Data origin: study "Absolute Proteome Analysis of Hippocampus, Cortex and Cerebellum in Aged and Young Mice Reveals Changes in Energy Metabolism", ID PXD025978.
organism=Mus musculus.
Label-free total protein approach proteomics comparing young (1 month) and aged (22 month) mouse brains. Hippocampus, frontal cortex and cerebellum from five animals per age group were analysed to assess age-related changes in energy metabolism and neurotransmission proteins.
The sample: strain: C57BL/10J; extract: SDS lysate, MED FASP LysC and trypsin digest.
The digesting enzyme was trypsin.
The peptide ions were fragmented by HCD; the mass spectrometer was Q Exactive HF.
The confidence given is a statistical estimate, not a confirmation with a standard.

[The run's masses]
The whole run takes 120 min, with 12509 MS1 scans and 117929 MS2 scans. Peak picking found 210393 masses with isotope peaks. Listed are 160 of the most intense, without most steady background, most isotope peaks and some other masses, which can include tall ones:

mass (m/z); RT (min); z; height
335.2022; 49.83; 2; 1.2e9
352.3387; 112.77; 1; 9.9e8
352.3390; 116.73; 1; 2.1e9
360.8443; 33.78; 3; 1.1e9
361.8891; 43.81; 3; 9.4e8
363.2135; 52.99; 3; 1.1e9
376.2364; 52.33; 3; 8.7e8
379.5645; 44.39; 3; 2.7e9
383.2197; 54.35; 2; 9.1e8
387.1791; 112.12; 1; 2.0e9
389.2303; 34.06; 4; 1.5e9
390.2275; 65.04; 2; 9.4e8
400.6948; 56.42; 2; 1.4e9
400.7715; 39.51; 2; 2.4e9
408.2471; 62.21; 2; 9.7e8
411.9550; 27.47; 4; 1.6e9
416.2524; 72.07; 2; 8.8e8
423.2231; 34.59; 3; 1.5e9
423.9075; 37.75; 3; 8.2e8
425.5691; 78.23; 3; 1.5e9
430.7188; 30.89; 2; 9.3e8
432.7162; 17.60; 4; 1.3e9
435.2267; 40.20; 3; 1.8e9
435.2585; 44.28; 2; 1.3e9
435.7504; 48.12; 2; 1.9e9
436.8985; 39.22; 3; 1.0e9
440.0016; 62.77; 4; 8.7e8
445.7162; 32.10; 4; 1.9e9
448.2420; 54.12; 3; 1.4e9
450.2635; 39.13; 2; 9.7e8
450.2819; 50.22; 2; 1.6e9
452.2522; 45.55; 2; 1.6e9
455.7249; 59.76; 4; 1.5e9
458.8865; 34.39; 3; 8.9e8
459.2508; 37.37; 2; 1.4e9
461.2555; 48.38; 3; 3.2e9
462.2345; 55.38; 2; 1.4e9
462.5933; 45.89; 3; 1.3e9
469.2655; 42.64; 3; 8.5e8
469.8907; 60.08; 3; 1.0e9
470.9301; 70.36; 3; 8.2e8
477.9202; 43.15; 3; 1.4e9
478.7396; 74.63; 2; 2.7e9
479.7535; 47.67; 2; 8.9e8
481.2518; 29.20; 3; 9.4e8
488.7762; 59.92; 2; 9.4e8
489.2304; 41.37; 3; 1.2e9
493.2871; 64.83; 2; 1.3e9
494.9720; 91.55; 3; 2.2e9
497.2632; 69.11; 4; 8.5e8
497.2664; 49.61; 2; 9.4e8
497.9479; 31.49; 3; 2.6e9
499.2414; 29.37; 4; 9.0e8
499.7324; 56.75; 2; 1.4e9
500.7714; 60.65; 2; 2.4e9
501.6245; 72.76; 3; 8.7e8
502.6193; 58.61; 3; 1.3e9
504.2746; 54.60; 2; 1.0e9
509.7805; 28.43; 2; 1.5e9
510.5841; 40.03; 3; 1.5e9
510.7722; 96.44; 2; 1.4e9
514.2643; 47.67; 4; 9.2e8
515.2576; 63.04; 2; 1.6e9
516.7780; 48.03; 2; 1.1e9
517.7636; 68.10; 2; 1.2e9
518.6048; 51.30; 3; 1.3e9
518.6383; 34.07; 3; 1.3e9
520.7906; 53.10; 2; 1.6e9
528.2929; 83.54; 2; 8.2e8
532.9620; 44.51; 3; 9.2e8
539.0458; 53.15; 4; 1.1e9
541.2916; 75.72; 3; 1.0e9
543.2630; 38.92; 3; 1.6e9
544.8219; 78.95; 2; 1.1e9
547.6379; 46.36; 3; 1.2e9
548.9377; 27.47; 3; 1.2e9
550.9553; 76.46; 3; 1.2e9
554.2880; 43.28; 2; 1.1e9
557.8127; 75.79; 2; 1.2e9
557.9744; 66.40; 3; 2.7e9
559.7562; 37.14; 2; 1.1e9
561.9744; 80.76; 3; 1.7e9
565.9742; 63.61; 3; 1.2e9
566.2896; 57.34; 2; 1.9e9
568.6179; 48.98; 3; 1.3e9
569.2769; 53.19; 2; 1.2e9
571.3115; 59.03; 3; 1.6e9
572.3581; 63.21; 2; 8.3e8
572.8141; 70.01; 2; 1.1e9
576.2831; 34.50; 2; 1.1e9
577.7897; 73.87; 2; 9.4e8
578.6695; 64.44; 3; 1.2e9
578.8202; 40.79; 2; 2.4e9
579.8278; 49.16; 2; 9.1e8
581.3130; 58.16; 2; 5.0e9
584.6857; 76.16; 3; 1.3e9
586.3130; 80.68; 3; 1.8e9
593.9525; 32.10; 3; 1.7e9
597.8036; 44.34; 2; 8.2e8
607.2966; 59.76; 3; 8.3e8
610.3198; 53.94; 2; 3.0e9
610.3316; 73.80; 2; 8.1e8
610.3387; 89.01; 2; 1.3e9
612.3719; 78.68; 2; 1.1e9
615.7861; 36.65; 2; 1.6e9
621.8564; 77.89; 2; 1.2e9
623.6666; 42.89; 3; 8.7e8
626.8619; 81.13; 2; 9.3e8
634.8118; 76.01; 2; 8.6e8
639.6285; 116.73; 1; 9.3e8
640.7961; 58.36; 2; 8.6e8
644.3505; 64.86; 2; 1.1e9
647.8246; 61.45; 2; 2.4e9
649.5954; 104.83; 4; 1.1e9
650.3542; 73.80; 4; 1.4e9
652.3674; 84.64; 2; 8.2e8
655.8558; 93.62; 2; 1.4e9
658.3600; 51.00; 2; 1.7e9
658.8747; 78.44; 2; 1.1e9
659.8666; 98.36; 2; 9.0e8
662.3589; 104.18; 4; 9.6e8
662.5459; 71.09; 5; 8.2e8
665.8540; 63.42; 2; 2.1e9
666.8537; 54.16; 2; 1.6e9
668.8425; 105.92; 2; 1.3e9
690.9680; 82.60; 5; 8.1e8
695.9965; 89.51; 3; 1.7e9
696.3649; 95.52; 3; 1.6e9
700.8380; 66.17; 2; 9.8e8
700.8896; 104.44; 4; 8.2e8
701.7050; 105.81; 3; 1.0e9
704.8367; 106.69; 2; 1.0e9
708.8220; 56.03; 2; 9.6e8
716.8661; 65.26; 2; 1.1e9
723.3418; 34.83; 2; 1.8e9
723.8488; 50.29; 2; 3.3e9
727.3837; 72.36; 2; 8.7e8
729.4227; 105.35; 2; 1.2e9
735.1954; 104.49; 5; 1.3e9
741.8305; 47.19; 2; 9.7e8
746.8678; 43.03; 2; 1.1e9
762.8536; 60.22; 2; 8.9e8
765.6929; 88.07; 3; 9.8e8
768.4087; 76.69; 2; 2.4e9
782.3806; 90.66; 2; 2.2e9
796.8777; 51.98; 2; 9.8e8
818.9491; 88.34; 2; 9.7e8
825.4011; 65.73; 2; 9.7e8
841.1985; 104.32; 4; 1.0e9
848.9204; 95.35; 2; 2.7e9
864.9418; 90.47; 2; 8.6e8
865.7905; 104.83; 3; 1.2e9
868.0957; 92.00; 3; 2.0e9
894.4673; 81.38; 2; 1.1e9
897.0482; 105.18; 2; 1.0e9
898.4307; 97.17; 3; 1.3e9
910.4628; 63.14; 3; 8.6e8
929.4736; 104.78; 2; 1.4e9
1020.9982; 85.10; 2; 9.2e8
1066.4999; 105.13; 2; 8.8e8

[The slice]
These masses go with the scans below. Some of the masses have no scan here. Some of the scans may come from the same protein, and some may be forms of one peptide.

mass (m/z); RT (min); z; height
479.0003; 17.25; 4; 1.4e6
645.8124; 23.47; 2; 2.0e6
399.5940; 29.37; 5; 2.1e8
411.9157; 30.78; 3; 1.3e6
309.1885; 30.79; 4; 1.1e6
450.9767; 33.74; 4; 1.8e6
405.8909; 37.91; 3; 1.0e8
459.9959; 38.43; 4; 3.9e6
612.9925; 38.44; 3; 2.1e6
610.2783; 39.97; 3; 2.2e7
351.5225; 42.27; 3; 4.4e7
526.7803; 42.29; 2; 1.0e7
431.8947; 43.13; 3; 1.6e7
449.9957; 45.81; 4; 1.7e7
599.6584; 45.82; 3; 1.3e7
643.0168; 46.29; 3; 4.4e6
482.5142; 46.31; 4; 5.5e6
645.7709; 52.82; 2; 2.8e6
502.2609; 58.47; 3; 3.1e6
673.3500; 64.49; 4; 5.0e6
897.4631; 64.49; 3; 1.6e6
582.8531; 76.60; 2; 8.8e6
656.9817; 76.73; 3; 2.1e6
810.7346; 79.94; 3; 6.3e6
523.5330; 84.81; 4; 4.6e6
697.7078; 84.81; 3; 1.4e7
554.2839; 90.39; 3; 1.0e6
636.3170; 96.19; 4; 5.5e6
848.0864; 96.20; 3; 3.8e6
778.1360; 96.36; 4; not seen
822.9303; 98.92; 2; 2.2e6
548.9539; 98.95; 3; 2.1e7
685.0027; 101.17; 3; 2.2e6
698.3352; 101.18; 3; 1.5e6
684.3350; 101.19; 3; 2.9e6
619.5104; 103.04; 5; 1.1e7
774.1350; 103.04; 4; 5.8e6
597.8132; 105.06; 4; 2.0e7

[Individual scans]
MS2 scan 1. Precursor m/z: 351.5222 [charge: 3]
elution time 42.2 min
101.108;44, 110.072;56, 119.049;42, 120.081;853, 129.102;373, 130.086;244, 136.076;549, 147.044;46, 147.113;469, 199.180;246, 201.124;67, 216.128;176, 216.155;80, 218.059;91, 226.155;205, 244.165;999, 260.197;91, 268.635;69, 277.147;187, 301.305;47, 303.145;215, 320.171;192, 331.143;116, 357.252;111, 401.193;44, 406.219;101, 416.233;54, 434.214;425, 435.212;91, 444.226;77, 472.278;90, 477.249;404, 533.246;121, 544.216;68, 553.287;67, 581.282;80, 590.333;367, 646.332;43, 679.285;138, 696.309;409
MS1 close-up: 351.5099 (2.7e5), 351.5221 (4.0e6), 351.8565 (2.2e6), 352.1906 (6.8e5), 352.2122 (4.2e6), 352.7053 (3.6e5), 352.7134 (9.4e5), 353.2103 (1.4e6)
Assignment: YRNFDIPK, 99%
Peak assignments: 101.108 imm K | 120.081 imm F | 129.102 y1-H2O | 130.086 y1-NH3 | 136.076 imm Y | 147.113 y1 | 226.155 y2-H2O | 244.165 y2 | 303.145 b2-NH3 | 320.171 b2 | 357.252 y3 | 406.219 a3 | 434.214 b3 | 472.278 y4 | 533.246 int(RNFD) | 553.287 a4 | 581.282 b4 | 679.285 b5-NH3 | 696.309 b5

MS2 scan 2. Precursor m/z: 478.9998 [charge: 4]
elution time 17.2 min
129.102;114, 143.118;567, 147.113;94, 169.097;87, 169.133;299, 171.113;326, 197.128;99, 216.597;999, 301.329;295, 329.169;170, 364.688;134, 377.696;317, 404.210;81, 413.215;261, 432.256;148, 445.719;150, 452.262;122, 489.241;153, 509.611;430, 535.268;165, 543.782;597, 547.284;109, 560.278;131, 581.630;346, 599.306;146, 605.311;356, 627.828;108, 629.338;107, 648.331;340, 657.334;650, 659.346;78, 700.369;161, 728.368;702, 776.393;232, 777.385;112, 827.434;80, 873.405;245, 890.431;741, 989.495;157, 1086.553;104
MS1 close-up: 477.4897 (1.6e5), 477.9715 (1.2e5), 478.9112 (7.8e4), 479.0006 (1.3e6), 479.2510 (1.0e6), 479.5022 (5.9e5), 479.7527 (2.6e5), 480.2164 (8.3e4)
Assignment: VASGRSTPAPVNQTDREK, 99%
Peak assignments: 129.102 y1-H2O | 143.118 a2 | 147.113 y1 | 169.097 int(PA) | 169.133 int(PV-CO) | 171.113 b2 | 197.128 int(PV) | 432.256 y3 | 445.719 y7 2+ | 535.268 y9-NH3 2+ | 543.782 y9 2+ | 547.284 y4 | 581.630 y16 3+ | 605.311 y17 3+ | 627.828 y11 2+ | 648.331 y5 | 659.346 b7 | 776.393 y6 | 827.434 b9 | 873.405 y7-NH3 | 890.431 y7 | 989.495 y8 | 1086.553 y9

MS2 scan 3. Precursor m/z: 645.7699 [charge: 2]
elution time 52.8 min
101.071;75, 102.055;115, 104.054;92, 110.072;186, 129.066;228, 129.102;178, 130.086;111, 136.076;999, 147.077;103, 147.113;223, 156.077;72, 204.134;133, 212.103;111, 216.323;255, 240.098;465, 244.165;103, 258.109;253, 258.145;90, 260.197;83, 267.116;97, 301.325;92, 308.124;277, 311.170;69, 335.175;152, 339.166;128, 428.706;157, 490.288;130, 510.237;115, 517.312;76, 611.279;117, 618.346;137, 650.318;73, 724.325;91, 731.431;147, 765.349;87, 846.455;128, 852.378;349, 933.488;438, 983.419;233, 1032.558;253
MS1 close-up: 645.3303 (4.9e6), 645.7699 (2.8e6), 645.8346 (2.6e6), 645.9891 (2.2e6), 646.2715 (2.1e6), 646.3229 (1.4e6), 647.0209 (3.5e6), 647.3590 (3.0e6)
Assignment: SGYMSDSDLMGK, 99%
Peak assignments: 104.054 imm M | 129.102 y1-H2O | 130.086 y1-NH3 | 136.076 imm Y | 147.113 y1 | 204.134 y2 | 308.124 b3 | 335.175 y3 | 650.318 y6 | 765.349 y7 | 852.378 y8 | 983.419 y9

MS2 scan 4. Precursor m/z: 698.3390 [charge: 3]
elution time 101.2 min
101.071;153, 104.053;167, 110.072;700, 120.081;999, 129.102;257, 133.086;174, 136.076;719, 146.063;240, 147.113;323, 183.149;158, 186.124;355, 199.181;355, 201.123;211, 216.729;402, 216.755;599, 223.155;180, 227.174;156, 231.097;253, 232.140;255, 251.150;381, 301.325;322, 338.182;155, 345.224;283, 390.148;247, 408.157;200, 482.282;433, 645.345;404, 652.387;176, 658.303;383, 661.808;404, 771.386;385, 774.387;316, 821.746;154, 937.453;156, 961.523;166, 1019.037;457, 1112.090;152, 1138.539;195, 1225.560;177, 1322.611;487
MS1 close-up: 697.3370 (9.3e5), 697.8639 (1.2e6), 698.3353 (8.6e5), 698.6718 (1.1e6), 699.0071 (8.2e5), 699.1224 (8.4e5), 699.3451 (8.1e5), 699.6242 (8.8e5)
Assignment: (+42.01)-MFSLHLPSGGSYEYHLGR, 90%
Peak assignments: 104.053 imm M | 110.072 imm H | 120.081 imm F | 136.076 imm Y | 146.063 a1 | 201.123 int(SL) | 223.155 int(LH-CO) | 232.140 y2 | 251.150 int(LH) | 338.182 int(SLH) | 345.224 y3 | 390.148 b3-H2O | 408.157 b3 | 482.282 y4 | 645.345 y5 | 658.303 b5 | 661.808 y12 2+ | 771.386 b6 | 774.387 y6 | 937.453 y7 | 1138.539 y10 | 1225.560 y11 | 1322.611 y12

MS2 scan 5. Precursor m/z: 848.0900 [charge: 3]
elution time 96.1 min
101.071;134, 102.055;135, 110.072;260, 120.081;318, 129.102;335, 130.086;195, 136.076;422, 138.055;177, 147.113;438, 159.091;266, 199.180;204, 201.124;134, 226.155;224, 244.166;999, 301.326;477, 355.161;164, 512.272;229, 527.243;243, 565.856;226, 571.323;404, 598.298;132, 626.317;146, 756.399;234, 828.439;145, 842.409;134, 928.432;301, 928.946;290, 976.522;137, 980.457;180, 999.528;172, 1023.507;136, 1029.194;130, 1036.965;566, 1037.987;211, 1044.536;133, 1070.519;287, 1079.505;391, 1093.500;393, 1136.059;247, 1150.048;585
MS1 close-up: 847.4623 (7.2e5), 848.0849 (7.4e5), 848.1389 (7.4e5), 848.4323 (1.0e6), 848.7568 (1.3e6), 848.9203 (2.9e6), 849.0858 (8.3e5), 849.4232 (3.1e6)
Assignment: FSTRRFLDGDEMTLADCNLLPK, 90%
Peak assignments: 102.055 imm E | 120.081 imm F | 129.102 y1-H2O | 130.086 y1-NH3 | 147.113 y1 | 226.155 y2-H2O | 244.166 y2 | 512.272 b8 2+ | 598.298 b10 2+ | 842.409 parent-NH3 3+ | 928.432 b16 2+ | 1036.965 b18 2+ | 1093.500 b19 2+ | 1150.048 b20 2+

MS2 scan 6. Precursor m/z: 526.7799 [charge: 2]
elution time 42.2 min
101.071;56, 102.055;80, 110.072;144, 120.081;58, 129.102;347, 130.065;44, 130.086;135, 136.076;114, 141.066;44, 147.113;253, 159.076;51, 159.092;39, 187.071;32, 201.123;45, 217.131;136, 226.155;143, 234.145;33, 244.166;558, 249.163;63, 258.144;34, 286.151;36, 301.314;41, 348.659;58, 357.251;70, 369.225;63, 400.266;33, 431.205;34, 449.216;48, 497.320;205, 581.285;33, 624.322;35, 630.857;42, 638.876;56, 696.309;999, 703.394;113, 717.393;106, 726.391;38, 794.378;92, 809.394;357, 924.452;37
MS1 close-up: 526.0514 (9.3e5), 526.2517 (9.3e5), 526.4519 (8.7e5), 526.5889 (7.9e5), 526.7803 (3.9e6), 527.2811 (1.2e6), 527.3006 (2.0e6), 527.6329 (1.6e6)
Same neutral mass as scan 1, at another charge and at about the same time. The peaks in common include scan 1's b4, b5, y1, y2 and y3.
Assignment: YRNFDIPK, 98%
Peak assignments: 120.081 imm F | 129.102 y1-H2O | 130.086 y1-NH3 | 136.076 imm Y | 147.113 y1 | 226.155 y2-H2O | 244.166 y2 | 348.659 b5 2+ | 357.251 y3 | 581.285 b4 | 696.309 b5 | 809.394 b6

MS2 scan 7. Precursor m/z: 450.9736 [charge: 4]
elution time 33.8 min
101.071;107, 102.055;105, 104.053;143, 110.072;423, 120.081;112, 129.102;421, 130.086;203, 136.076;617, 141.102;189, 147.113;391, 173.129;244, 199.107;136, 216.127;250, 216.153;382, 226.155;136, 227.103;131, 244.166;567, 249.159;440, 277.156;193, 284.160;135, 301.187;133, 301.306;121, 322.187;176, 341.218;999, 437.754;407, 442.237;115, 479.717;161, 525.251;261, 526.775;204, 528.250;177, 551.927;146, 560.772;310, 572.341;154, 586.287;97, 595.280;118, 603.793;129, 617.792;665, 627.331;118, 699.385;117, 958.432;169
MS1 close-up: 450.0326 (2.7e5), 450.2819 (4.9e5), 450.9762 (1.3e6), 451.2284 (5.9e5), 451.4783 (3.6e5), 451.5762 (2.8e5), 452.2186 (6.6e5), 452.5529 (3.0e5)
Assignment: YLYGRHMQANPEPPK, 90%
Peak assignments: 101.071 imm Q | 102.055 imm E | 104.053 imm M | 110.072 imm H | 129.102 y1-H2O | 130.086 y1-NH3 | 136.076 imm Y | 147.113 y1 | 199.107 int(PE-CO) | 226.155 y2-H2O | 227.103 int(PE) | 244.166 y2 | 249.159 a2 | 277.156 b2 | 284.160 y5 2+ | 341.218 y3 | 525.251 b8 2+ | 560.772 b9 2+ | 617.792 b10 2+

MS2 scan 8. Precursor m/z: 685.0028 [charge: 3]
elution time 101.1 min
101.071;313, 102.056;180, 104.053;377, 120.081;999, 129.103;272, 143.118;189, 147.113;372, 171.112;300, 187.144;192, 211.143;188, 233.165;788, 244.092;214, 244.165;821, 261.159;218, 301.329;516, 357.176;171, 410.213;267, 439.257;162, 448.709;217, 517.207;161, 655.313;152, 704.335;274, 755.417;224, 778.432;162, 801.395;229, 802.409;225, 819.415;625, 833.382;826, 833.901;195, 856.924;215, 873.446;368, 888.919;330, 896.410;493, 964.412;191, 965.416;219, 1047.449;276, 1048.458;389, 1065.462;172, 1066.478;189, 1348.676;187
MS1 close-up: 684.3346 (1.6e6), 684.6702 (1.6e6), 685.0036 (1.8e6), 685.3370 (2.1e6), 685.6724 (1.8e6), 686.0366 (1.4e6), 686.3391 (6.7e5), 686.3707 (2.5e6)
Assignment: RFLDGDEMTLADCNLLPK with an M+2 precursor, 90%
Peak assignments: 102.056 imm E | 104.053 imm M | 120.081 imm F | 129.103 y1-H2O | 147.113 y1 | 211.143 int(LP) | 233.165 int(FL-CO) | 244.165 y2 | 261.159 int(FL) | 704.335 b6 | 802.409 y7 | 833.382 b7 | 873.446 y8 | 964.412 b8 | 965.416 b8 M+1 | 1047.449 b9-H2O | 1048.458 b9-H2O M+1 | 1065.462 b9

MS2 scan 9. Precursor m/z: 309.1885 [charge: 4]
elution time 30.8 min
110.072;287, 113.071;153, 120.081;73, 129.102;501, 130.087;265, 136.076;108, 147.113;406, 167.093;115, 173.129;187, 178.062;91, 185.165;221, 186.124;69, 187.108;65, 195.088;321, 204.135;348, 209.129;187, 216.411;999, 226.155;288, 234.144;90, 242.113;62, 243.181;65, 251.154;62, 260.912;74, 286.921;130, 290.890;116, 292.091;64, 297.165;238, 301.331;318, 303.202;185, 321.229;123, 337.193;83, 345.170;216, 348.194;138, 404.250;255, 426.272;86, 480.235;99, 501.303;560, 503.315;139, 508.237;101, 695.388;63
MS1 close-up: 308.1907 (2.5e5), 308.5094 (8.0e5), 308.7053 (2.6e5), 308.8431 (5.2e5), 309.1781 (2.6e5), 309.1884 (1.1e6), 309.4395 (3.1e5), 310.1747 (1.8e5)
Assignment: KPISLGHPGSLK, 99%
Peak assignments: 110.072 imm H | 129.102 y1-H2O | 130.087 y1-NH3 | 147.113 y1 | 209.129 b2-NH3 | 226.155 b2 | 242.113 int(PGS) | 251.154 y5 2+ | 321.229 b3-H2O | 348.194 y7 2+ | 404.250 y4 | 426.272 b4 | 501.303 y5 | 695.388 y7

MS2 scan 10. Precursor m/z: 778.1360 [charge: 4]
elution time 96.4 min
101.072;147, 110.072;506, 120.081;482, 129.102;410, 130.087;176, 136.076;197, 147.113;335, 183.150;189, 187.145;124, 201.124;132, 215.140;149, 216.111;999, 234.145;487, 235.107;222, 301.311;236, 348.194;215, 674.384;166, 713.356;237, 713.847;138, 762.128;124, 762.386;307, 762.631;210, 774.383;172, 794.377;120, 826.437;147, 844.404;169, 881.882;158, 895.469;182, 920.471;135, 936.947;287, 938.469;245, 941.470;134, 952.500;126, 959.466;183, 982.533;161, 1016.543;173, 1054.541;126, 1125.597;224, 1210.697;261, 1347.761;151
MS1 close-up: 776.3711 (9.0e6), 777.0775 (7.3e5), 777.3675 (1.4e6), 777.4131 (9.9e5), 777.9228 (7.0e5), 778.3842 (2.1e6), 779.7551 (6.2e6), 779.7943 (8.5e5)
Assignment: PLLFRPIMELHPEDTLQM(+15.99)DSHMLDSK, 35%; alternatively PLLFRPIMELHPEDTLQMDSHM(+15.99)LDSK, 20%
Peak assignments (best match): 101.072 imm Q | 110.072 imm H | 120.081 imm F | 129.102 y1-H2O | 130.087 y1-NH3 | 147.113 y1 | 183.150 a2 | 234.145 y2 | 674.384 b11 2+ | 881.882 y15 2+ | 895.469 b15 2+ | 959.466 b24 3+ | 1210.697 b10 | 1347.761 b11

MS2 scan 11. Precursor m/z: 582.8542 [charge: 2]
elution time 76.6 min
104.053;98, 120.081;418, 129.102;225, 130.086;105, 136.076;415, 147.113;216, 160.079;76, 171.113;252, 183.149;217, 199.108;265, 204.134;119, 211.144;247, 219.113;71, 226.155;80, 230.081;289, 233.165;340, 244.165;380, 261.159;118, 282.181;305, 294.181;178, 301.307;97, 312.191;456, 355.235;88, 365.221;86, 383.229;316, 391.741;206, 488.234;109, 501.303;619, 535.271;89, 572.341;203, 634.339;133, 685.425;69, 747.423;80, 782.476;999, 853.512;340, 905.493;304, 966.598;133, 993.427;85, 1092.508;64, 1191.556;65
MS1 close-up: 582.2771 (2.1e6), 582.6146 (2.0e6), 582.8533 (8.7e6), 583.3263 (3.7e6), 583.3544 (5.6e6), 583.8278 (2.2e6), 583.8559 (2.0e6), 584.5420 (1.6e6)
Assignment: TPLAPLAPSLGK, 99%
Peak assignments: 129.102 y1-H2O | 130.086 y1-NH3 | 147.113 y1 | 171.113 a2 | 183.149 int(PL-CO) | 199.108 b2 | 204.134 y2 | 211.144 int(PL) | 282.181 int(PLA) | 294.181 b3-H2O | 312.191 b3 | 355.235 a4 | 365.221 b4-H2O | 383.229 b4 | 391.741 y8 2+ | 501.303 y5 | 572.341 y6 | 685.425 y7 | 782.476 y8 | 853.512 y9 | 966.598 y10

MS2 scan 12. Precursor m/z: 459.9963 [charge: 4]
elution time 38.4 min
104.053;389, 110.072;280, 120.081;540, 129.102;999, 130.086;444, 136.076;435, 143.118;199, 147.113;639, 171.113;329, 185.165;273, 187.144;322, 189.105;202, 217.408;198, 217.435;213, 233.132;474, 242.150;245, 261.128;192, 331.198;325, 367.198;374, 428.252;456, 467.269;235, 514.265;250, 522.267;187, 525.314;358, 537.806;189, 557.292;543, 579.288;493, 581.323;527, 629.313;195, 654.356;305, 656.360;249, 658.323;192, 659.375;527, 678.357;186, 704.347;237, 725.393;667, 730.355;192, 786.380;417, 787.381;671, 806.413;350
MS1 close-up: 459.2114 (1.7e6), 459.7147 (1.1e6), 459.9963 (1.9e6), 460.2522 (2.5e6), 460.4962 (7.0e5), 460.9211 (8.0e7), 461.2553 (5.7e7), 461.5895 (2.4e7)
Assignment: KPPSGIARPSTSGSFGYK, 90%
Peak assignments: 120.081 imm F | 129.102 y1-H2O | 130.086 y1-NH3 | 136.076 imm Y | 147.113 y1 | 242.150 int(GIA) | 331.198 b10 3+ | 367.198 y3 | 467.269 b5 | 514.265 y4 | 537.806 b11-H2O 2+ | 581.323 b12-H2O 2+ | 629.313 y12 2+ | 658.323 y6 | 806.413 y16 2+
Likely co-fragmented peptide: KLDEAVAEAHLGK [z=3] - 525.314 y5 | 557.292 b5 | 654.356 y6 | 656.360 b6 | 725.393 y7

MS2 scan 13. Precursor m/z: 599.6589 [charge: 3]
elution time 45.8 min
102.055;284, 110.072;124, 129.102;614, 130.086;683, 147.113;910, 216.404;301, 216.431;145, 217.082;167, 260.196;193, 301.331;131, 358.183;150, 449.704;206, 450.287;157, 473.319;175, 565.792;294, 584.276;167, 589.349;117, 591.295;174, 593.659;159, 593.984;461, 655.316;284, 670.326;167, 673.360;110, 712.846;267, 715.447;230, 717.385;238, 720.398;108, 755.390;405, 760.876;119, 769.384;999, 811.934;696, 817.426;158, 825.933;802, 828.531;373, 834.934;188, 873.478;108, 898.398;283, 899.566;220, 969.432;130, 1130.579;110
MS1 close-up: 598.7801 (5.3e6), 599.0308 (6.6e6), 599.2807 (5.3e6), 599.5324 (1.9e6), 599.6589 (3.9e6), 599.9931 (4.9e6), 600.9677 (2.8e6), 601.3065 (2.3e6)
Assignment: NSRPEANEALERGLLK, 99%
Peak assignments: 102.055 imm E | 129.102 y1-H2O | 130.086 y1-NH3 | 147.113 y1 | 260.196 y2 | 358.183 b3 | 449.704 b8 2+ | 450.287 y8 2+ | 584.276 b5 | 593.659 parent-H2O 3+ | 593.984 parent-NH3 3+ | 655.316 b6 | 712.846 b13 2+ | 715.447 y6 | 720.398 y13 2+ | 760.876 b14-NH3 2+ | 769.384 b14 2+ | 817.426 b15-NH3 2+ | 825.933 b15 2+ | 828.531 y7 | 898.398 b8 | 899.566 y8 | 969.432 b9
Likely co-fragmented peptide: NQREAAQM(+15.99)DMVNDGVEDLRGK [z=4] - 473.319 y4 | 670.326 b6 | 717.385 y6 | 873.478 y8

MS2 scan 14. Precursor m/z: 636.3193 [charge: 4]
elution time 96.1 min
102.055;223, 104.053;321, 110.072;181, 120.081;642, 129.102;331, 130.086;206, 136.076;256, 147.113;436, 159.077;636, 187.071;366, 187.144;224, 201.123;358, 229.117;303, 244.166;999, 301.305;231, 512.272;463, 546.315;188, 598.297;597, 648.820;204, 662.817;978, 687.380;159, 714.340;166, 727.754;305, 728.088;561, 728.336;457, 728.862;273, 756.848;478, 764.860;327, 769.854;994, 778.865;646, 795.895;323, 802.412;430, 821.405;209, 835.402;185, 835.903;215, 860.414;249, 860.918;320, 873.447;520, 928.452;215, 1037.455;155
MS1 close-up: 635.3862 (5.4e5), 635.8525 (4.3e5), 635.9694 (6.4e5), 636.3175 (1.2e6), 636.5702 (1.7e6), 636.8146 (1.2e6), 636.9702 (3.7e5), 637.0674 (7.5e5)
The same neutral mass as scan 5, in a different charge state and at about the same time. Shared peaks include that scan's b8 2+, b10 2+, y1 and y2.
Assignment: FSTRRFLDGDEMTLADCNLLPK, 90%
Peak assignments: 102.055 imm E | 104.053 imm M | 120.081 imm F | 129.102 y1-H2O | 130.086 y1-NH3 | 147.113 y1 | 159.077 int(AD-CO) | 187.071 int(AD) | 201.123 int(LD-CO) | 229.117 int(LD) | 244.166 y2 | 512.272 b8 2+ | 598.297 b10 2+ | 662.817 b11 2+ | 687.380 y6 | 728.336 b12 2+ | 769.854 b13-H2O 2+ | 778.865 b13 2+ | 802.412 y7 | 835.402 b14 2+ | 835.903 b14 2+ M+1 | 873.447 y8

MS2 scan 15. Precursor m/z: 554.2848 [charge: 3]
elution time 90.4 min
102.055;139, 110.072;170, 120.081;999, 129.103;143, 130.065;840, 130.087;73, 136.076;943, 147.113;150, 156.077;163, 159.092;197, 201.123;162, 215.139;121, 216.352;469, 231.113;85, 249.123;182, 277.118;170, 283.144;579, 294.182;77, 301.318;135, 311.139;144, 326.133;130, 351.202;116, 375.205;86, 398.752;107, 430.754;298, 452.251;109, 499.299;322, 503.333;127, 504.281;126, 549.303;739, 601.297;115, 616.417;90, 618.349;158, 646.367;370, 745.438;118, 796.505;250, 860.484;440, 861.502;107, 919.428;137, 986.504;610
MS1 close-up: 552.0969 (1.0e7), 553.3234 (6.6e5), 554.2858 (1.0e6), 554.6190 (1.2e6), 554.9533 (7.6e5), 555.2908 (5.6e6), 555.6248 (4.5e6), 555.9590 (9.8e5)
Assignment: YFEVDFPM(+15.99)IVTRK, 99%
Peak assignments: 102.055 imm E | 120.081 imm F | 129.103 y1-H2O | 130.087 y1-NH3 | 136.076 imm Y | 147.113 y1 | 283.144 a2 | 311.139 b2 | 430.754 y7 2+ | 503.333 y4 | 504.281 y8 2+ | 616.417 y5 | 745.438 y6-H2O | 796.505 y7-CH4SO

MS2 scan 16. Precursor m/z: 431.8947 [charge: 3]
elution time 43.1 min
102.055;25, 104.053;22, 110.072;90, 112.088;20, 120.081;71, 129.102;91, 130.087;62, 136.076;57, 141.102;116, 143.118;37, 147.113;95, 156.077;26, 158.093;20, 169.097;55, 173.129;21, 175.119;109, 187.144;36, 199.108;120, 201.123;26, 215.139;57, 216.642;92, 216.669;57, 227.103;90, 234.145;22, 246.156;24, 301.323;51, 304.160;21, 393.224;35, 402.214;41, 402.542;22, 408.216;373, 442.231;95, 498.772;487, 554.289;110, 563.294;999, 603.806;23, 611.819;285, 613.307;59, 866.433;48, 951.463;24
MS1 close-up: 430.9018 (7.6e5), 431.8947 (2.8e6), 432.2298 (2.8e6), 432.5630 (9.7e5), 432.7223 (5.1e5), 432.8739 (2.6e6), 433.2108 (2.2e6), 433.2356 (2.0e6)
Assignment: APEINRGYFAR, 99%
Peak assignments: 102.055 imm E | 112.088 imm R-NH3 | 120.081 imm F | 136.076 imm Y | 141.102 a2 | 158.093 y1-NH3 | 169.097 b2 | 175.119 y1 | 199.108 int(PE-CO) | 227.103 int(PE) | 246.156 y2 | 393.224 y3 | 408.216 y10 3+ | 442.231 y7 2+ | 498.772 y8 2+ | 554.289 y9-H2O 2+ | 563.294 y9 2+ | 611.819 y10 2+ | 613.307 y5 | 866.433 y7-NH3

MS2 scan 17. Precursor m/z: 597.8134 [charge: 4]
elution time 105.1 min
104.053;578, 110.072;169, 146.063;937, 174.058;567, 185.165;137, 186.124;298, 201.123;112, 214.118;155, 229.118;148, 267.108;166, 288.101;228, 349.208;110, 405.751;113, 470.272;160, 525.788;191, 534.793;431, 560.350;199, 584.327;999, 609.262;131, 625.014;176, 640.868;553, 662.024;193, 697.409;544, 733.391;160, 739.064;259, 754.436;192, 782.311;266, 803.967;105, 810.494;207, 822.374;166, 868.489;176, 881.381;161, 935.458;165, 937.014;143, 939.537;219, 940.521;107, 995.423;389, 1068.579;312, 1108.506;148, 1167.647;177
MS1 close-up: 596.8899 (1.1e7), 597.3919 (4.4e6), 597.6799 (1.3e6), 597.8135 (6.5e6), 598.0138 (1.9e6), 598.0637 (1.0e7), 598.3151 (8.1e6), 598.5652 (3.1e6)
Assignment: (+42.01)-MNVEHEVNLLVEEIHRLGSK, 99%
Peak assignments: 104.053 imm M | 110.072 imm H | 146.063 a1 | 174.058 b1 | 186.124 int(NV-CO) | 201.123 int(VE-CO) | 214.118 int(NV) | 229.118 int(VE) | 267.108 int(EH) | 288.101 b2 | 349.208 y6 2+ | 405.751 y7 2+ | 470.272 y8 2+ | 525.788 y9-H2O 2+ | 534.793 y9 2+ | 560.350 y5 | 584.327 y10 2+ | 625.014 y16 3+ | 640.868 y11 2+ | 697.409 y6 | 739.064 y19 3+ | 754.436 y13 2+ | 782.311 b6 | 803.967 y14 2+ | 810.494 y7 | 868.489 y15 2+ | 881.381 b7 | 937.014 y16 2+ | 939.537 y8 | 995.423 b8 | 1068.579 y9 | 1108.506 b9 | 1167.647 y10

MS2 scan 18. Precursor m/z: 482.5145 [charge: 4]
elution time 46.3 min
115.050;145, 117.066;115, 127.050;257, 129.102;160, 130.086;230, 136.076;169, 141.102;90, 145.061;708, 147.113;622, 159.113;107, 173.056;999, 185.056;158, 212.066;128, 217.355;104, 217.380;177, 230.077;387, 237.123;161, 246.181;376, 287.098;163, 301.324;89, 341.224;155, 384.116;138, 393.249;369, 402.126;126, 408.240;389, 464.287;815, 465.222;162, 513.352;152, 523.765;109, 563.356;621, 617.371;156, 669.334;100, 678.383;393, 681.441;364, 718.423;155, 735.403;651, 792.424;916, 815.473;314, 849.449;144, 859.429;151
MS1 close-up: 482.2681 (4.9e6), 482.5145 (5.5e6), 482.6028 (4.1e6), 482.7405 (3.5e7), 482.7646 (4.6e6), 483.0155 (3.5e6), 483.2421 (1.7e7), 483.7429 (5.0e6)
Assignment: SGSVDSRVPGGLPTSNLRK, 90%
Peak assignments: 117.066 a2 | 127.050 b2-H2O | 129.102 y1-H2O | 130.086 y1-NH3 | 145.061 b2 | 147.113 y1 | 408.240 y7 2+ | 617.371 y5 | 718.423 y6 | 815.473 y7
Likely co-fragmented peptide: DGGGDVAFVK [z=2] - 173.056 b2 | 230.077 b3 | 246.181 y2 | 287.098 b4 | 393.249 y3 | 402.126 b5 | 464.287 y4 | 563.356 y5 | 678.383 y6 | 735.403 y7 | 792.424 y8 | 849.449 y9

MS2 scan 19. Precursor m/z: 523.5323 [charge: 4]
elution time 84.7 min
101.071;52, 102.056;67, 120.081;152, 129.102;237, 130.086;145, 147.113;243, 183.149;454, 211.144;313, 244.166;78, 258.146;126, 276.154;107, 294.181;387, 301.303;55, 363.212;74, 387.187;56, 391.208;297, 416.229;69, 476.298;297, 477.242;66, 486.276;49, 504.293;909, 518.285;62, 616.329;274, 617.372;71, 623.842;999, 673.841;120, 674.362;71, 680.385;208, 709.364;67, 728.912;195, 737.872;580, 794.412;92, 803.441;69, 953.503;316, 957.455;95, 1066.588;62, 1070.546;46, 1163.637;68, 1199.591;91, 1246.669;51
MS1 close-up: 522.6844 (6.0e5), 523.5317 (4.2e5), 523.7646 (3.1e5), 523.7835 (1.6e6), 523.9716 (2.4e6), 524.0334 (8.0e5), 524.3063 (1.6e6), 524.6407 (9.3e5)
Assignment: RYAIIGADLRDLSELEEK, 99%
Peak assignments: 102.056 imm E | 129.102 y1-H2O | 130.086 y1-NH3 | 147.113 y1 | 258.146 y2-H2O | 276.154 y2 | 363.212 a3 | 387.187 y3-H2O | 391.208 b3 | 476.298 a4 | 486.276 b4-H2O | 504.293 b4 | 518.285 y4 | 616.329 y10 2+ | 617.372 b5 | 673.841 y11 2+ | 709.364 y12 2+ | 737.872 y13 2+ | 794.412 y14 2+

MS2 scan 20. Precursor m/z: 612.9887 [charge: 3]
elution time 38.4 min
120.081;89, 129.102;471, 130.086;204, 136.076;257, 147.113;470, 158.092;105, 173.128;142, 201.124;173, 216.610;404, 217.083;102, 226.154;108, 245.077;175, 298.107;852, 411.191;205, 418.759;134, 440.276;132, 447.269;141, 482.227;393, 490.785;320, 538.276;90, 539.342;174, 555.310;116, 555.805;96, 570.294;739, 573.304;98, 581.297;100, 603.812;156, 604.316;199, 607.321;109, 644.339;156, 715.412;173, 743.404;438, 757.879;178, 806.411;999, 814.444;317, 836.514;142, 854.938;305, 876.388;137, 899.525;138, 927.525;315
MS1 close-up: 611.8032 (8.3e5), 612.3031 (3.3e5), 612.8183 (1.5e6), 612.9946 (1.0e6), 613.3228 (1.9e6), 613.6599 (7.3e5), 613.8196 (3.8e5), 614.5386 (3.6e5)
Assignment: KPPSGIARPSTSGSFGYK, 60%
Peak assignments: 120.081 imm F | 129.102 y1-H2O | 130.086 y1-NH3 | 136.076 imm Y | 147.113 y1 | 226.154 b2 | 570.294 y17 3+ | 607.321 parent-NH3 3+ | 757.879 y15 2+ | 806.411 y16 2+ | 854.938 y17 2+

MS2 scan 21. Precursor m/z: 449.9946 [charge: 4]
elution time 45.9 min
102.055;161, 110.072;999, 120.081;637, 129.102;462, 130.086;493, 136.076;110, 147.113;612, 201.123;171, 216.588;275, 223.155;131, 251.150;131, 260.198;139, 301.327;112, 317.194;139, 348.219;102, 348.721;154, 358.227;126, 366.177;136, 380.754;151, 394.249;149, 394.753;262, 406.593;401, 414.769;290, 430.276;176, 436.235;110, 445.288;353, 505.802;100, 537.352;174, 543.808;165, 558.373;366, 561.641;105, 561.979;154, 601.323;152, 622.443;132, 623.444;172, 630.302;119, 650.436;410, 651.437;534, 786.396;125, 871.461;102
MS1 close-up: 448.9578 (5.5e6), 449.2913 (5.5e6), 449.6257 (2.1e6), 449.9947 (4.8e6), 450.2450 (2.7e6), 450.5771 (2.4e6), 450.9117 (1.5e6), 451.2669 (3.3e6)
Assignment: NSRPEANEALERGLLK, 90%
Peak assignments: 102.055 imm E | 129.102 y1-H2O | 130.086 y1-NH3 | 147.113 y1 | 260.198 y2 | 358.227 y6 2+ | 414.769 y7 2+ | 505.802 y9-H2O 2+ | 561.641 y15 3+ | 561.979 y15 3+ M+1
Likely co-fragmented peptide: VRLPALHIAARK [z=3] - 445.288 y4 | 537.352 b5 | 558.373 y5 | 650.436 b6

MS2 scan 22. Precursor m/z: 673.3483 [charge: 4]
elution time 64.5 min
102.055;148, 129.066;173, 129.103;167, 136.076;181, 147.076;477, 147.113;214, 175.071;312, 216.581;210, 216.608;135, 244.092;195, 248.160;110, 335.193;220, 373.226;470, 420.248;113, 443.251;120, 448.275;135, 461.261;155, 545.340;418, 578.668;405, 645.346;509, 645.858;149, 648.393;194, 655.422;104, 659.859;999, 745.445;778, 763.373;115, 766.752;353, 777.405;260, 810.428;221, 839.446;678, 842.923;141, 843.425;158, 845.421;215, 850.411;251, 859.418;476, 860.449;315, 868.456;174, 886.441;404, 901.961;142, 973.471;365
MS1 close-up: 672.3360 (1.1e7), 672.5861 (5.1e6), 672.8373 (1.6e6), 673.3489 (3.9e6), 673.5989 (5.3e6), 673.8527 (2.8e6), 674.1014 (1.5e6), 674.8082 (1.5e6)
Assignment: SSSMSVTGRGGPRPVSSSIDPSLLSTK, 90%
Peak assignments: 129.103 y1-H2O | 147.076 a2 | 147.113 y1 | 175.071 b2 | 244.092 b3-H2O | 248.160 y2 | 335.193 y3 | 373.226 y7 2+ | 448.275 y4 | 648.393 y6 | 745.445 y7 | 763.373 b16-H2O 2+ | 766.752 y23 3+ | 810.428 y24 3+ | 839.446 y25 3+ | 850.411 b18-H2O 2+ | 859.418 b18 2+ | 868.456 y26 3+ | 973.471 b20 2+

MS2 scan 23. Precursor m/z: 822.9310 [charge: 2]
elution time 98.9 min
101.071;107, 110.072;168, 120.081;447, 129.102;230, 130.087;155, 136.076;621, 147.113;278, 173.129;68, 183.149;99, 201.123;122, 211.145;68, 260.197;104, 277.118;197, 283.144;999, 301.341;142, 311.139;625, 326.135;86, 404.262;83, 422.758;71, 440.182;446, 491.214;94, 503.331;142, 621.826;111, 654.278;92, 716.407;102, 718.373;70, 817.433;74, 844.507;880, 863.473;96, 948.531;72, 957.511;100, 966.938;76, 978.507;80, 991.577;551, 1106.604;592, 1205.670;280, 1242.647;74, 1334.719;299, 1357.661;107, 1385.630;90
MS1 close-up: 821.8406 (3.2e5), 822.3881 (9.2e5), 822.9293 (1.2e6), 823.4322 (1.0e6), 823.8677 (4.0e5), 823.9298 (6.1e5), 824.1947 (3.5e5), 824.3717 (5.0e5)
Relative to scan 15, this peptide measures about 15.99 Da lighter. Shared peaks include that scan's b2, y1 and y4. Shifted by that mass, divided by the ion's charge: scan 15's y7 2+ to 422.758.
Assignment: YFEVDFPMIVTRK, 90%
Peak assignments: 120.081 imm F | 129.102 y1-H2O | 130.087 y1-NH3 | 136.076 imm Y | 147.113 y1 | 173.129 int(VT-CO) | 201.123 int(VT) | 277.118 int(FE) | 283.144 a2 | 311.139 b2 | 404.262 y3 | 422.758 y7 2+ | 440.182 b3 | 491.214 int(FEVD) | 503.331 y4 | 654.278 b5 | 844.507 y7 | 991.577 y8 | 1106.604 y9 | 1205.670 y10 | 1334.719 y11

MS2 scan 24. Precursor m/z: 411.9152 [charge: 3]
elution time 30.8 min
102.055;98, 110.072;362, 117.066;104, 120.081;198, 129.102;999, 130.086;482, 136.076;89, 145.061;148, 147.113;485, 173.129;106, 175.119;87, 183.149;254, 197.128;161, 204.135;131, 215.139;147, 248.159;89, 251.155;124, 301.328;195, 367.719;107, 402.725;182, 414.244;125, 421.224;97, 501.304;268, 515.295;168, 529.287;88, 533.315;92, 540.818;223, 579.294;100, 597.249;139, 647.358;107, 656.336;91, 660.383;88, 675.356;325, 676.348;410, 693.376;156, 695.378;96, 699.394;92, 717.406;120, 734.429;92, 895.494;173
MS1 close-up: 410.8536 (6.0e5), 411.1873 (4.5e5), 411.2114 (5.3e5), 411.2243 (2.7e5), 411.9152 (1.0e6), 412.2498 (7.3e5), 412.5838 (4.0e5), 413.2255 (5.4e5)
The same neutral mass as scan 9, in a different charge state and at about the same time. The peaks in common include that scan's y1, y5, y5 2+ and y7.
Assignment: KPISLGHPGSLK, 90%
Peak assignments: 110.072 imm H | 129.102 y1-H2O | 130.086 y1-NH3 | 147.113 y1 | 251.155 y5 2+ | 501.304 y5 | 695.378 y7 | 895.494 y9

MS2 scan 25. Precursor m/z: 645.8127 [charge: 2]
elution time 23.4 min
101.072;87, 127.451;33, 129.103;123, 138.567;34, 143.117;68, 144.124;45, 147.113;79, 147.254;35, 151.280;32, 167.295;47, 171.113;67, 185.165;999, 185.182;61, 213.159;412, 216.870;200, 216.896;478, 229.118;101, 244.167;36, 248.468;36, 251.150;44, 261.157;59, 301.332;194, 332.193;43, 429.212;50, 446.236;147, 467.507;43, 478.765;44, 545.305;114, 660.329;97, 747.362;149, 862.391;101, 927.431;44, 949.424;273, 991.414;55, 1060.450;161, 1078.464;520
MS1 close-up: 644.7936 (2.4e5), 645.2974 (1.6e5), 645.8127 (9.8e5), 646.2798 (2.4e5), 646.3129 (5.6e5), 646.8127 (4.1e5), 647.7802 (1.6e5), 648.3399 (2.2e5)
Assignment: LVESDSDVNANK, 99%
Peak assignments: 129.103 y1-H2O | 147.113 y1 | 185.165 a2 | 213.159 b2 | 229.118 int(VE) | 261.157 y2 | 332.193 y3 | 429.212 y4-NH3 | 446.236 y4 | 545.305 y5 | 660.329 y6 | 747.362 y7 | 862.391 y8 | 949.424 y9 | 1060.450 y10-H2O | 1078.464 y10

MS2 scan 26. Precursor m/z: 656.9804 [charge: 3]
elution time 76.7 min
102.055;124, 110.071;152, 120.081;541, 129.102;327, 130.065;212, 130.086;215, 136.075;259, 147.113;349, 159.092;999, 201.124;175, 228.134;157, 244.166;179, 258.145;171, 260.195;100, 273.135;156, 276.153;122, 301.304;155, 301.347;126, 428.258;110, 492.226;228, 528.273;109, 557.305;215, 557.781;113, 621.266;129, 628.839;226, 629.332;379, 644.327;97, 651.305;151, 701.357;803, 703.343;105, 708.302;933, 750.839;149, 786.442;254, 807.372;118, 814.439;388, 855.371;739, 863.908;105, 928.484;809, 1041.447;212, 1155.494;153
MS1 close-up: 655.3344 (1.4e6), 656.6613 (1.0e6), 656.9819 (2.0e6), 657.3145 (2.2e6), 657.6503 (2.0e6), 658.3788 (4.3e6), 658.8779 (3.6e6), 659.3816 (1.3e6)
Assignment: RSLAESGLNWFSESEEK, 99%
Peak assignments: 102.055 imm E | 120.081 imm F | 129.102 y1-H2O | 130.086 y1-NH3 | 147.113 y1 | 159.092 imm W | 201.124 int(SL) | 228.134 int(LN) | 258.145 y2-H2O | 276.153 y2 | 428.258 b4 | 492.226 y4 | 557.305 b5 | 557.781 b10 2+ | 621.266 y5 | 644.327 b6 | 651.305 parent-NH3 3+ | 701.357 b7 | 708.302 y6 | 786.442 a8 | 814.439 b8 | 855.371 y7 | 928.484 b9 | 1041.447 y8 | 1155.494 y9

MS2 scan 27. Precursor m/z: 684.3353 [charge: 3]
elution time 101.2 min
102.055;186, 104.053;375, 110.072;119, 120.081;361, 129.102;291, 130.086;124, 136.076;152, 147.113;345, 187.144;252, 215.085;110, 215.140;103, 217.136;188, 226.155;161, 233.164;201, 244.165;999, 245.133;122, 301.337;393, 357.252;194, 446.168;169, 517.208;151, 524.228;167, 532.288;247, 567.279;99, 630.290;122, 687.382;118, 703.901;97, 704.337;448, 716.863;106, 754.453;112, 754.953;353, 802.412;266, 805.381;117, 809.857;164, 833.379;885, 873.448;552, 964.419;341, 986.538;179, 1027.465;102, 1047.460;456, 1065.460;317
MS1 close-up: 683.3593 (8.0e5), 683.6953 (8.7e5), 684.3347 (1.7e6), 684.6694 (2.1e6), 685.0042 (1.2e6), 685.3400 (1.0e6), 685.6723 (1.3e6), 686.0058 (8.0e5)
Compared with scan 14, the neutral mass is about 491.26 Da lighter. Recurring here: scan 14's y1, y2, y6, y7 and y8.
Assignment: RFLDGDEMTLADCNLLPK, 99%
Peak assignments: 102.055 imm E | 104.053 imm M | 120.081 imm F | 129.102 y1-H2O | 130.086 y1-NH3 | 147.113 y1 | 187.144 int(TL-CO) | 215.140 int(TL) | 226.155 y2-H2O | 244.165 y2 | 357.252 y3 | 446.168 int(DCNL) | 524.228 b9-H2O 2+ | 532.288 b4 | 687.382 y6 | 704.337 b6 | 802.412 y7 | 805.381 a7 | 833.379 b7 | 873.448 y8 | 964.419 b8 | 986.538 y9 | 1047.460 b9-H2O | 1065.460 b9

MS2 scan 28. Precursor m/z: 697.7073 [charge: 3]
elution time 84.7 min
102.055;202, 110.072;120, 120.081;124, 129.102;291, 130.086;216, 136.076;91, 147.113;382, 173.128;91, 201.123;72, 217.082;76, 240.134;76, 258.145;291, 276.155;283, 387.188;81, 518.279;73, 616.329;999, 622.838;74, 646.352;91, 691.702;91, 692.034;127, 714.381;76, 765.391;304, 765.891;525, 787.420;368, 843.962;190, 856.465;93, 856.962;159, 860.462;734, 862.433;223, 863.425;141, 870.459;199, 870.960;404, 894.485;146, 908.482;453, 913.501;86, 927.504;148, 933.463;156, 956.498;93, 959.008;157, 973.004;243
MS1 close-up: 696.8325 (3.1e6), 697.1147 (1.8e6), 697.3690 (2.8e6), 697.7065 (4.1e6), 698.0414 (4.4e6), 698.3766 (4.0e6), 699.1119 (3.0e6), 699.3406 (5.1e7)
Same neutral mass as scan 19, at another charge and at about the same time. Shared peaks include that scan's y1, y2, y4 and y10 2+.
Assignment: RYAIIGADLRDLSELEEK, 90%
Peak assignments: 102.055 imm E | 129.102 y1-H2O | 130.086 y1-NH3 | 136.076 imm Y | 147.113 y1 | 173.128 int(LS-CO) | 201.123 int(LS) | 217.082 int(SE) | 258.145 y2-H2O | 276.155 y2 | 387.188 y3-H2O | 518.279 y4 | 616.329 y10 2+ | 622.838 b11 2+ | 691.702 parent-H2O 3+ | 692.034 parent-NH3 3+ | 714.381 b13-NH3 2+ | 787.420 b14 2+ | 843.962 b15 2+ | 860.462 b8 | 908.482 b16 2+ | 959.008 y17-H2O 2+ | 973.004 b17 2+

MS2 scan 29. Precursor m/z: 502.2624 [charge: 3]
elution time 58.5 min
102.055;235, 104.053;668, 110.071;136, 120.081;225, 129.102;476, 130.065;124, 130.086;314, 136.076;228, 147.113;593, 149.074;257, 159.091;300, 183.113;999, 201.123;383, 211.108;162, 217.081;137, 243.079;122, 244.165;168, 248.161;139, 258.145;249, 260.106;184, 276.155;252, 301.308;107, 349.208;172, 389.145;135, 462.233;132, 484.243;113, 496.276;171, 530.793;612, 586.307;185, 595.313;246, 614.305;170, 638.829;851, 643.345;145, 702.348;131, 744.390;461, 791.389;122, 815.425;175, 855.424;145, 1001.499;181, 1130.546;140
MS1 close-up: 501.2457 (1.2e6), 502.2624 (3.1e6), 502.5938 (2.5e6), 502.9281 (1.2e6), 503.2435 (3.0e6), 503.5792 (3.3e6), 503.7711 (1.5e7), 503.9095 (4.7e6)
Assignment: EVSELRSELWEK, 90%
Peak assignments: 102.055 a1 | 129.102 y1-H2O | 130.086 y1-NH3 | 147.113 y1 | 159.091 imm W | 201.123 a2 | 211.108 b2-H2O | 217.081 int(SE) | 258.145 y2-H2O | 276.155 y2 | 462.233 y3 | 530.793 y8 2+ | 586.307 y9-H2O 2+ | 595.313 y9 2+ | 638.829 y10 2+ | 791.389 y6

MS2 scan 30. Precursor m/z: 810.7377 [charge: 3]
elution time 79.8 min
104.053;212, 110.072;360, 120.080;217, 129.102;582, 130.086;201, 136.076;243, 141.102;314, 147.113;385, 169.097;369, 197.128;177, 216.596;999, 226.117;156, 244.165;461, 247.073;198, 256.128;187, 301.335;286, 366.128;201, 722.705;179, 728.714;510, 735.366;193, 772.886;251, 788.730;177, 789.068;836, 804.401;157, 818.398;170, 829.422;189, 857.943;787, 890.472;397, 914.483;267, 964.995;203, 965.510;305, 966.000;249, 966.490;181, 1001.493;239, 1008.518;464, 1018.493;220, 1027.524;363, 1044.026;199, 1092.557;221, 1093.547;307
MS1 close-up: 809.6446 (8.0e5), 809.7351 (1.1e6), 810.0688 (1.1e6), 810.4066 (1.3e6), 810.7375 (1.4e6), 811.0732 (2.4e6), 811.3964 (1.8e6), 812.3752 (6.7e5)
Assignment: MDPASTLGLSTESIHGYSLSHVK, 99%
Peak assignments: 104.053 imm M | 110.072 imm H | 129.102 y1-H2O | 130.086 y1-NH3 | 136.076 imm Y | 147.113 y1 | 247.073 b2 | 256.128 int(PAS) | 728.714 y21 3+ | 772.886 y14 2+ | 829.422 y15 2+ | 857.943 y16 2+ | 890.472 y8 | 914.483 y17 2+ | 964.995 y18 2+ | 1008.518 y19 2+ | 1027.524 y9 | 1044.026 y20 2+ | 1092.557 y21 2+

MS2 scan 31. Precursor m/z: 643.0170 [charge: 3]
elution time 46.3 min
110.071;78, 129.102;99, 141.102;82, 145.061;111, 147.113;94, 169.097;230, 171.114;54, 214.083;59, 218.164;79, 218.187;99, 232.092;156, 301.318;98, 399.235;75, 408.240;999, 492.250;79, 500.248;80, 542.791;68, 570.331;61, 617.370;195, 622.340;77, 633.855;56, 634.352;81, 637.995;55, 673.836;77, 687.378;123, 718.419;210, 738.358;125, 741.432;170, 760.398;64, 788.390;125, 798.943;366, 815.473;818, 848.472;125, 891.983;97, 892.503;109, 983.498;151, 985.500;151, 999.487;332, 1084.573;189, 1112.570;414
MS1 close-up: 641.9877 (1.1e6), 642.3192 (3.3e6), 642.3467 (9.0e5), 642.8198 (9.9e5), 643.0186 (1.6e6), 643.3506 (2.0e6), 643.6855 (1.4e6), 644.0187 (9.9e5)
Same neutral mass as scan 18, at another charge and at about the same time. The peaks in common include that scan's b2, y1, y5, y6, y7 and y7 2+.
Assignment: SGSVDSRVPGGLPTSNLRK, 99%
Peak assignments: 129.102 y1-H2O | 145.061 b2 | 147.113 y1 | 171.114 int(GL) | 214.083 b3-H2O | 232.092 b3 | 399.235 y7-H2O 2+ | 408.240 y7 2+ | 500.248 b11 2+ | 570.331 y11 2+ | 617.370 y5 | 718.419 y6 | 741.432 y14 2+ | 760.398 a8 | 788.390 b8 | 798.943 y15 2+ | 815.473 y7 | 848.472 y16 2+ | 999.487 b11 | 1084.573 a12 | 1112.570 b12

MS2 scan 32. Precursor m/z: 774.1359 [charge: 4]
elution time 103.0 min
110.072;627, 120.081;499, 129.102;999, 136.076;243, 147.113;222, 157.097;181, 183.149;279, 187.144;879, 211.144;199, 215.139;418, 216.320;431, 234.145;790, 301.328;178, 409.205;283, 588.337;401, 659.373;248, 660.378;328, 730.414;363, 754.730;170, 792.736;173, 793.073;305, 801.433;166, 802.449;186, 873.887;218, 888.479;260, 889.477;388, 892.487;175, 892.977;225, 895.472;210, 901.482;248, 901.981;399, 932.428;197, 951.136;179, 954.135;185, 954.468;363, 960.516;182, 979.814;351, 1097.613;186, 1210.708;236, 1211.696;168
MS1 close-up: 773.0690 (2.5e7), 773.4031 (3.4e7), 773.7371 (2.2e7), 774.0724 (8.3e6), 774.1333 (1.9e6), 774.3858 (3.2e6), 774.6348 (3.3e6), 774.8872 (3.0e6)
Assignment: PLLFRPIMELHPEDTLQMDSHMLDSK, 90%
Peak assignments: 110.072 imm H | 120.081 imm F | 129.102 y1-H2O | 147.113 y1 | 183.149 a2 | 211.144 b2 | 234.145 y2 | 409.205 y7 2+ | 873.887 y15 2+ | 895.472 b15 2+ | 932.428 y8 | 954.135 b24 3+ | 954.468 b24 3+ M+1 | 1097.613 b9 | 1210.708 b10

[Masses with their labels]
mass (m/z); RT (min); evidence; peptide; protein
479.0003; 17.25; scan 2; VASGRSTPAPVNQTDREK; Nav1
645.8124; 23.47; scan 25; LVESDSDVNANK; Nav1
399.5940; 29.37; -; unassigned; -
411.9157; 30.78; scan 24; KPISLGHPGSLK; Nav1
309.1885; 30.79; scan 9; KPISLGHPGSLK; Nav1
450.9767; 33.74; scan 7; YLYGRHMQANPEPPK; Rsu1
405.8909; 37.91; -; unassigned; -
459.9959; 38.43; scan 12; KPPSGIARPSTSGSFGYK; Nav1
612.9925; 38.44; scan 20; KPPSGIARPSTSGSFGYK (uncertain); Nav1, if the peptide is right
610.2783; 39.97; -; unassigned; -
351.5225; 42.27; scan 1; YRNFDIPK; Clic4
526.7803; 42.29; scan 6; YRNFDIPK; Clic4
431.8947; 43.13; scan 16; APEINRGYFAR; Lcmt1
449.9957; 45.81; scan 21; NSRPEANEALERGLLK; Clic4
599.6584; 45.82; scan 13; NSRPEANEALERGLLK; Clic4
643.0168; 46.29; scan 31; SGSVDSRVPGGLPTSNLRK; Nav1
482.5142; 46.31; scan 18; SGSVDSRVPGGLPTSNLRK; Nav1
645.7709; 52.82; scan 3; SGYMSDSDLMGK; Nav1
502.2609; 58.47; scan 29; EVSELRSELWEK; Nav1
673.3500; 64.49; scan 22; SSSMSVTGRGGPRPVSSSIDPSLLSTK; Nav1
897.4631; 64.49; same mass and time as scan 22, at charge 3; SSSMSVTGRGGPRPVSSSIDPSLLSTK; Nav1
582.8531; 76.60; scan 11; TPLAPLAPSLGK; Nav1
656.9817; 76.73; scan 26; RSLAESGLNWFSESEEK; Nav1
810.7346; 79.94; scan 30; MDPASTLGLSTESIHGYSLSHVK; Nav1
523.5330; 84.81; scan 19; RYAIIGADLRDLSELEEK; Lcmt1
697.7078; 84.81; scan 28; RYAIIGADLRDLSELEEK; Lcmt1
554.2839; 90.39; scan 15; YFEVDFPM(+15.99)IVTRK; Lcmt1
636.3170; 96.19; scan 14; FSTRRFLDGDEMTLADCNLLPK; Clic4
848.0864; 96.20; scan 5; FSTRRFLDGDEMTLADCNLLPK; Clic4
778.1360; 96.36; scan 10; PLLFRPIMELHPEDTLQM(+15.99)DSHMLDSK (only a guess); Lcmt1, if the peptide is right
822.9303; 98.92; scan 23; YFEVDFPMIVTRK; Lcmt1
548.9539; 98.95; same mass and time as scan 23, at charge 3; YFEVDFPMIVTRK; Lcmt1
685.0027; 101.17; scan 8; RFLDGDEMTLADCNLLPK with an M+2 precursor; Clic4
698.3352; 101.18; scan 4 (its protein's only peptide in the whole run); (+42.01)-MFSLHLPSGGSYEYHLGR; Syngap1 (rests on one peptide)
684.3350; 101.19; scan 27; RFLDGDEMTLADCNLLPK; Clic4
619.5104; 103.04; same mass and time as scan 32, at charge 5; PLLFRPIMELHPEDTLQMDSHMLDSK; Lcmt1
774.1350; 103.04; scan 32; PLLFRPIMELHPEDTLQMDSHMLDSK; Lcmt1
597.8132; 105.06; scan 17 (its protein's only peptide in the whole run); (+42.01)-MNVEHEVNLLVEEIHRLGSK; Abracl (rests on one peptide)

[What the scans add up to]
- Scans 1, 5, 6, 8, 13, 14, 21 and 27: 4 peptides of Chloride intracellular channel protein 4 (Clic4, Q9QYB1). These scans cover residues 131-146, 173-194 and 205-212 of its 253 residues.
- Scans 2, 3, 9, 11, 12, 18, 22, 24, 25, 26, 29, 30 and 31: 11 peptides of Neuron navigator 1 (Nav1, Q8CH77). These scans cover residues 72-90, 162-173, 390-401, 466-482, 522-533, 594-611, 682-708, 723-740, 1304-1315, 1471-1493 and 1696-1707 of its 1875 residues. Scan 20 may belong here too.
- Scans 15, 16, 19, 23, 28 and 32: 4 peptides of Leucine carboxyl methyltransferase 1 (Lcmt1, A2RTH5). These scans cover residues 61-71, 116-128 and 136-179 of its 332 residues. Scan 10 may belong here too.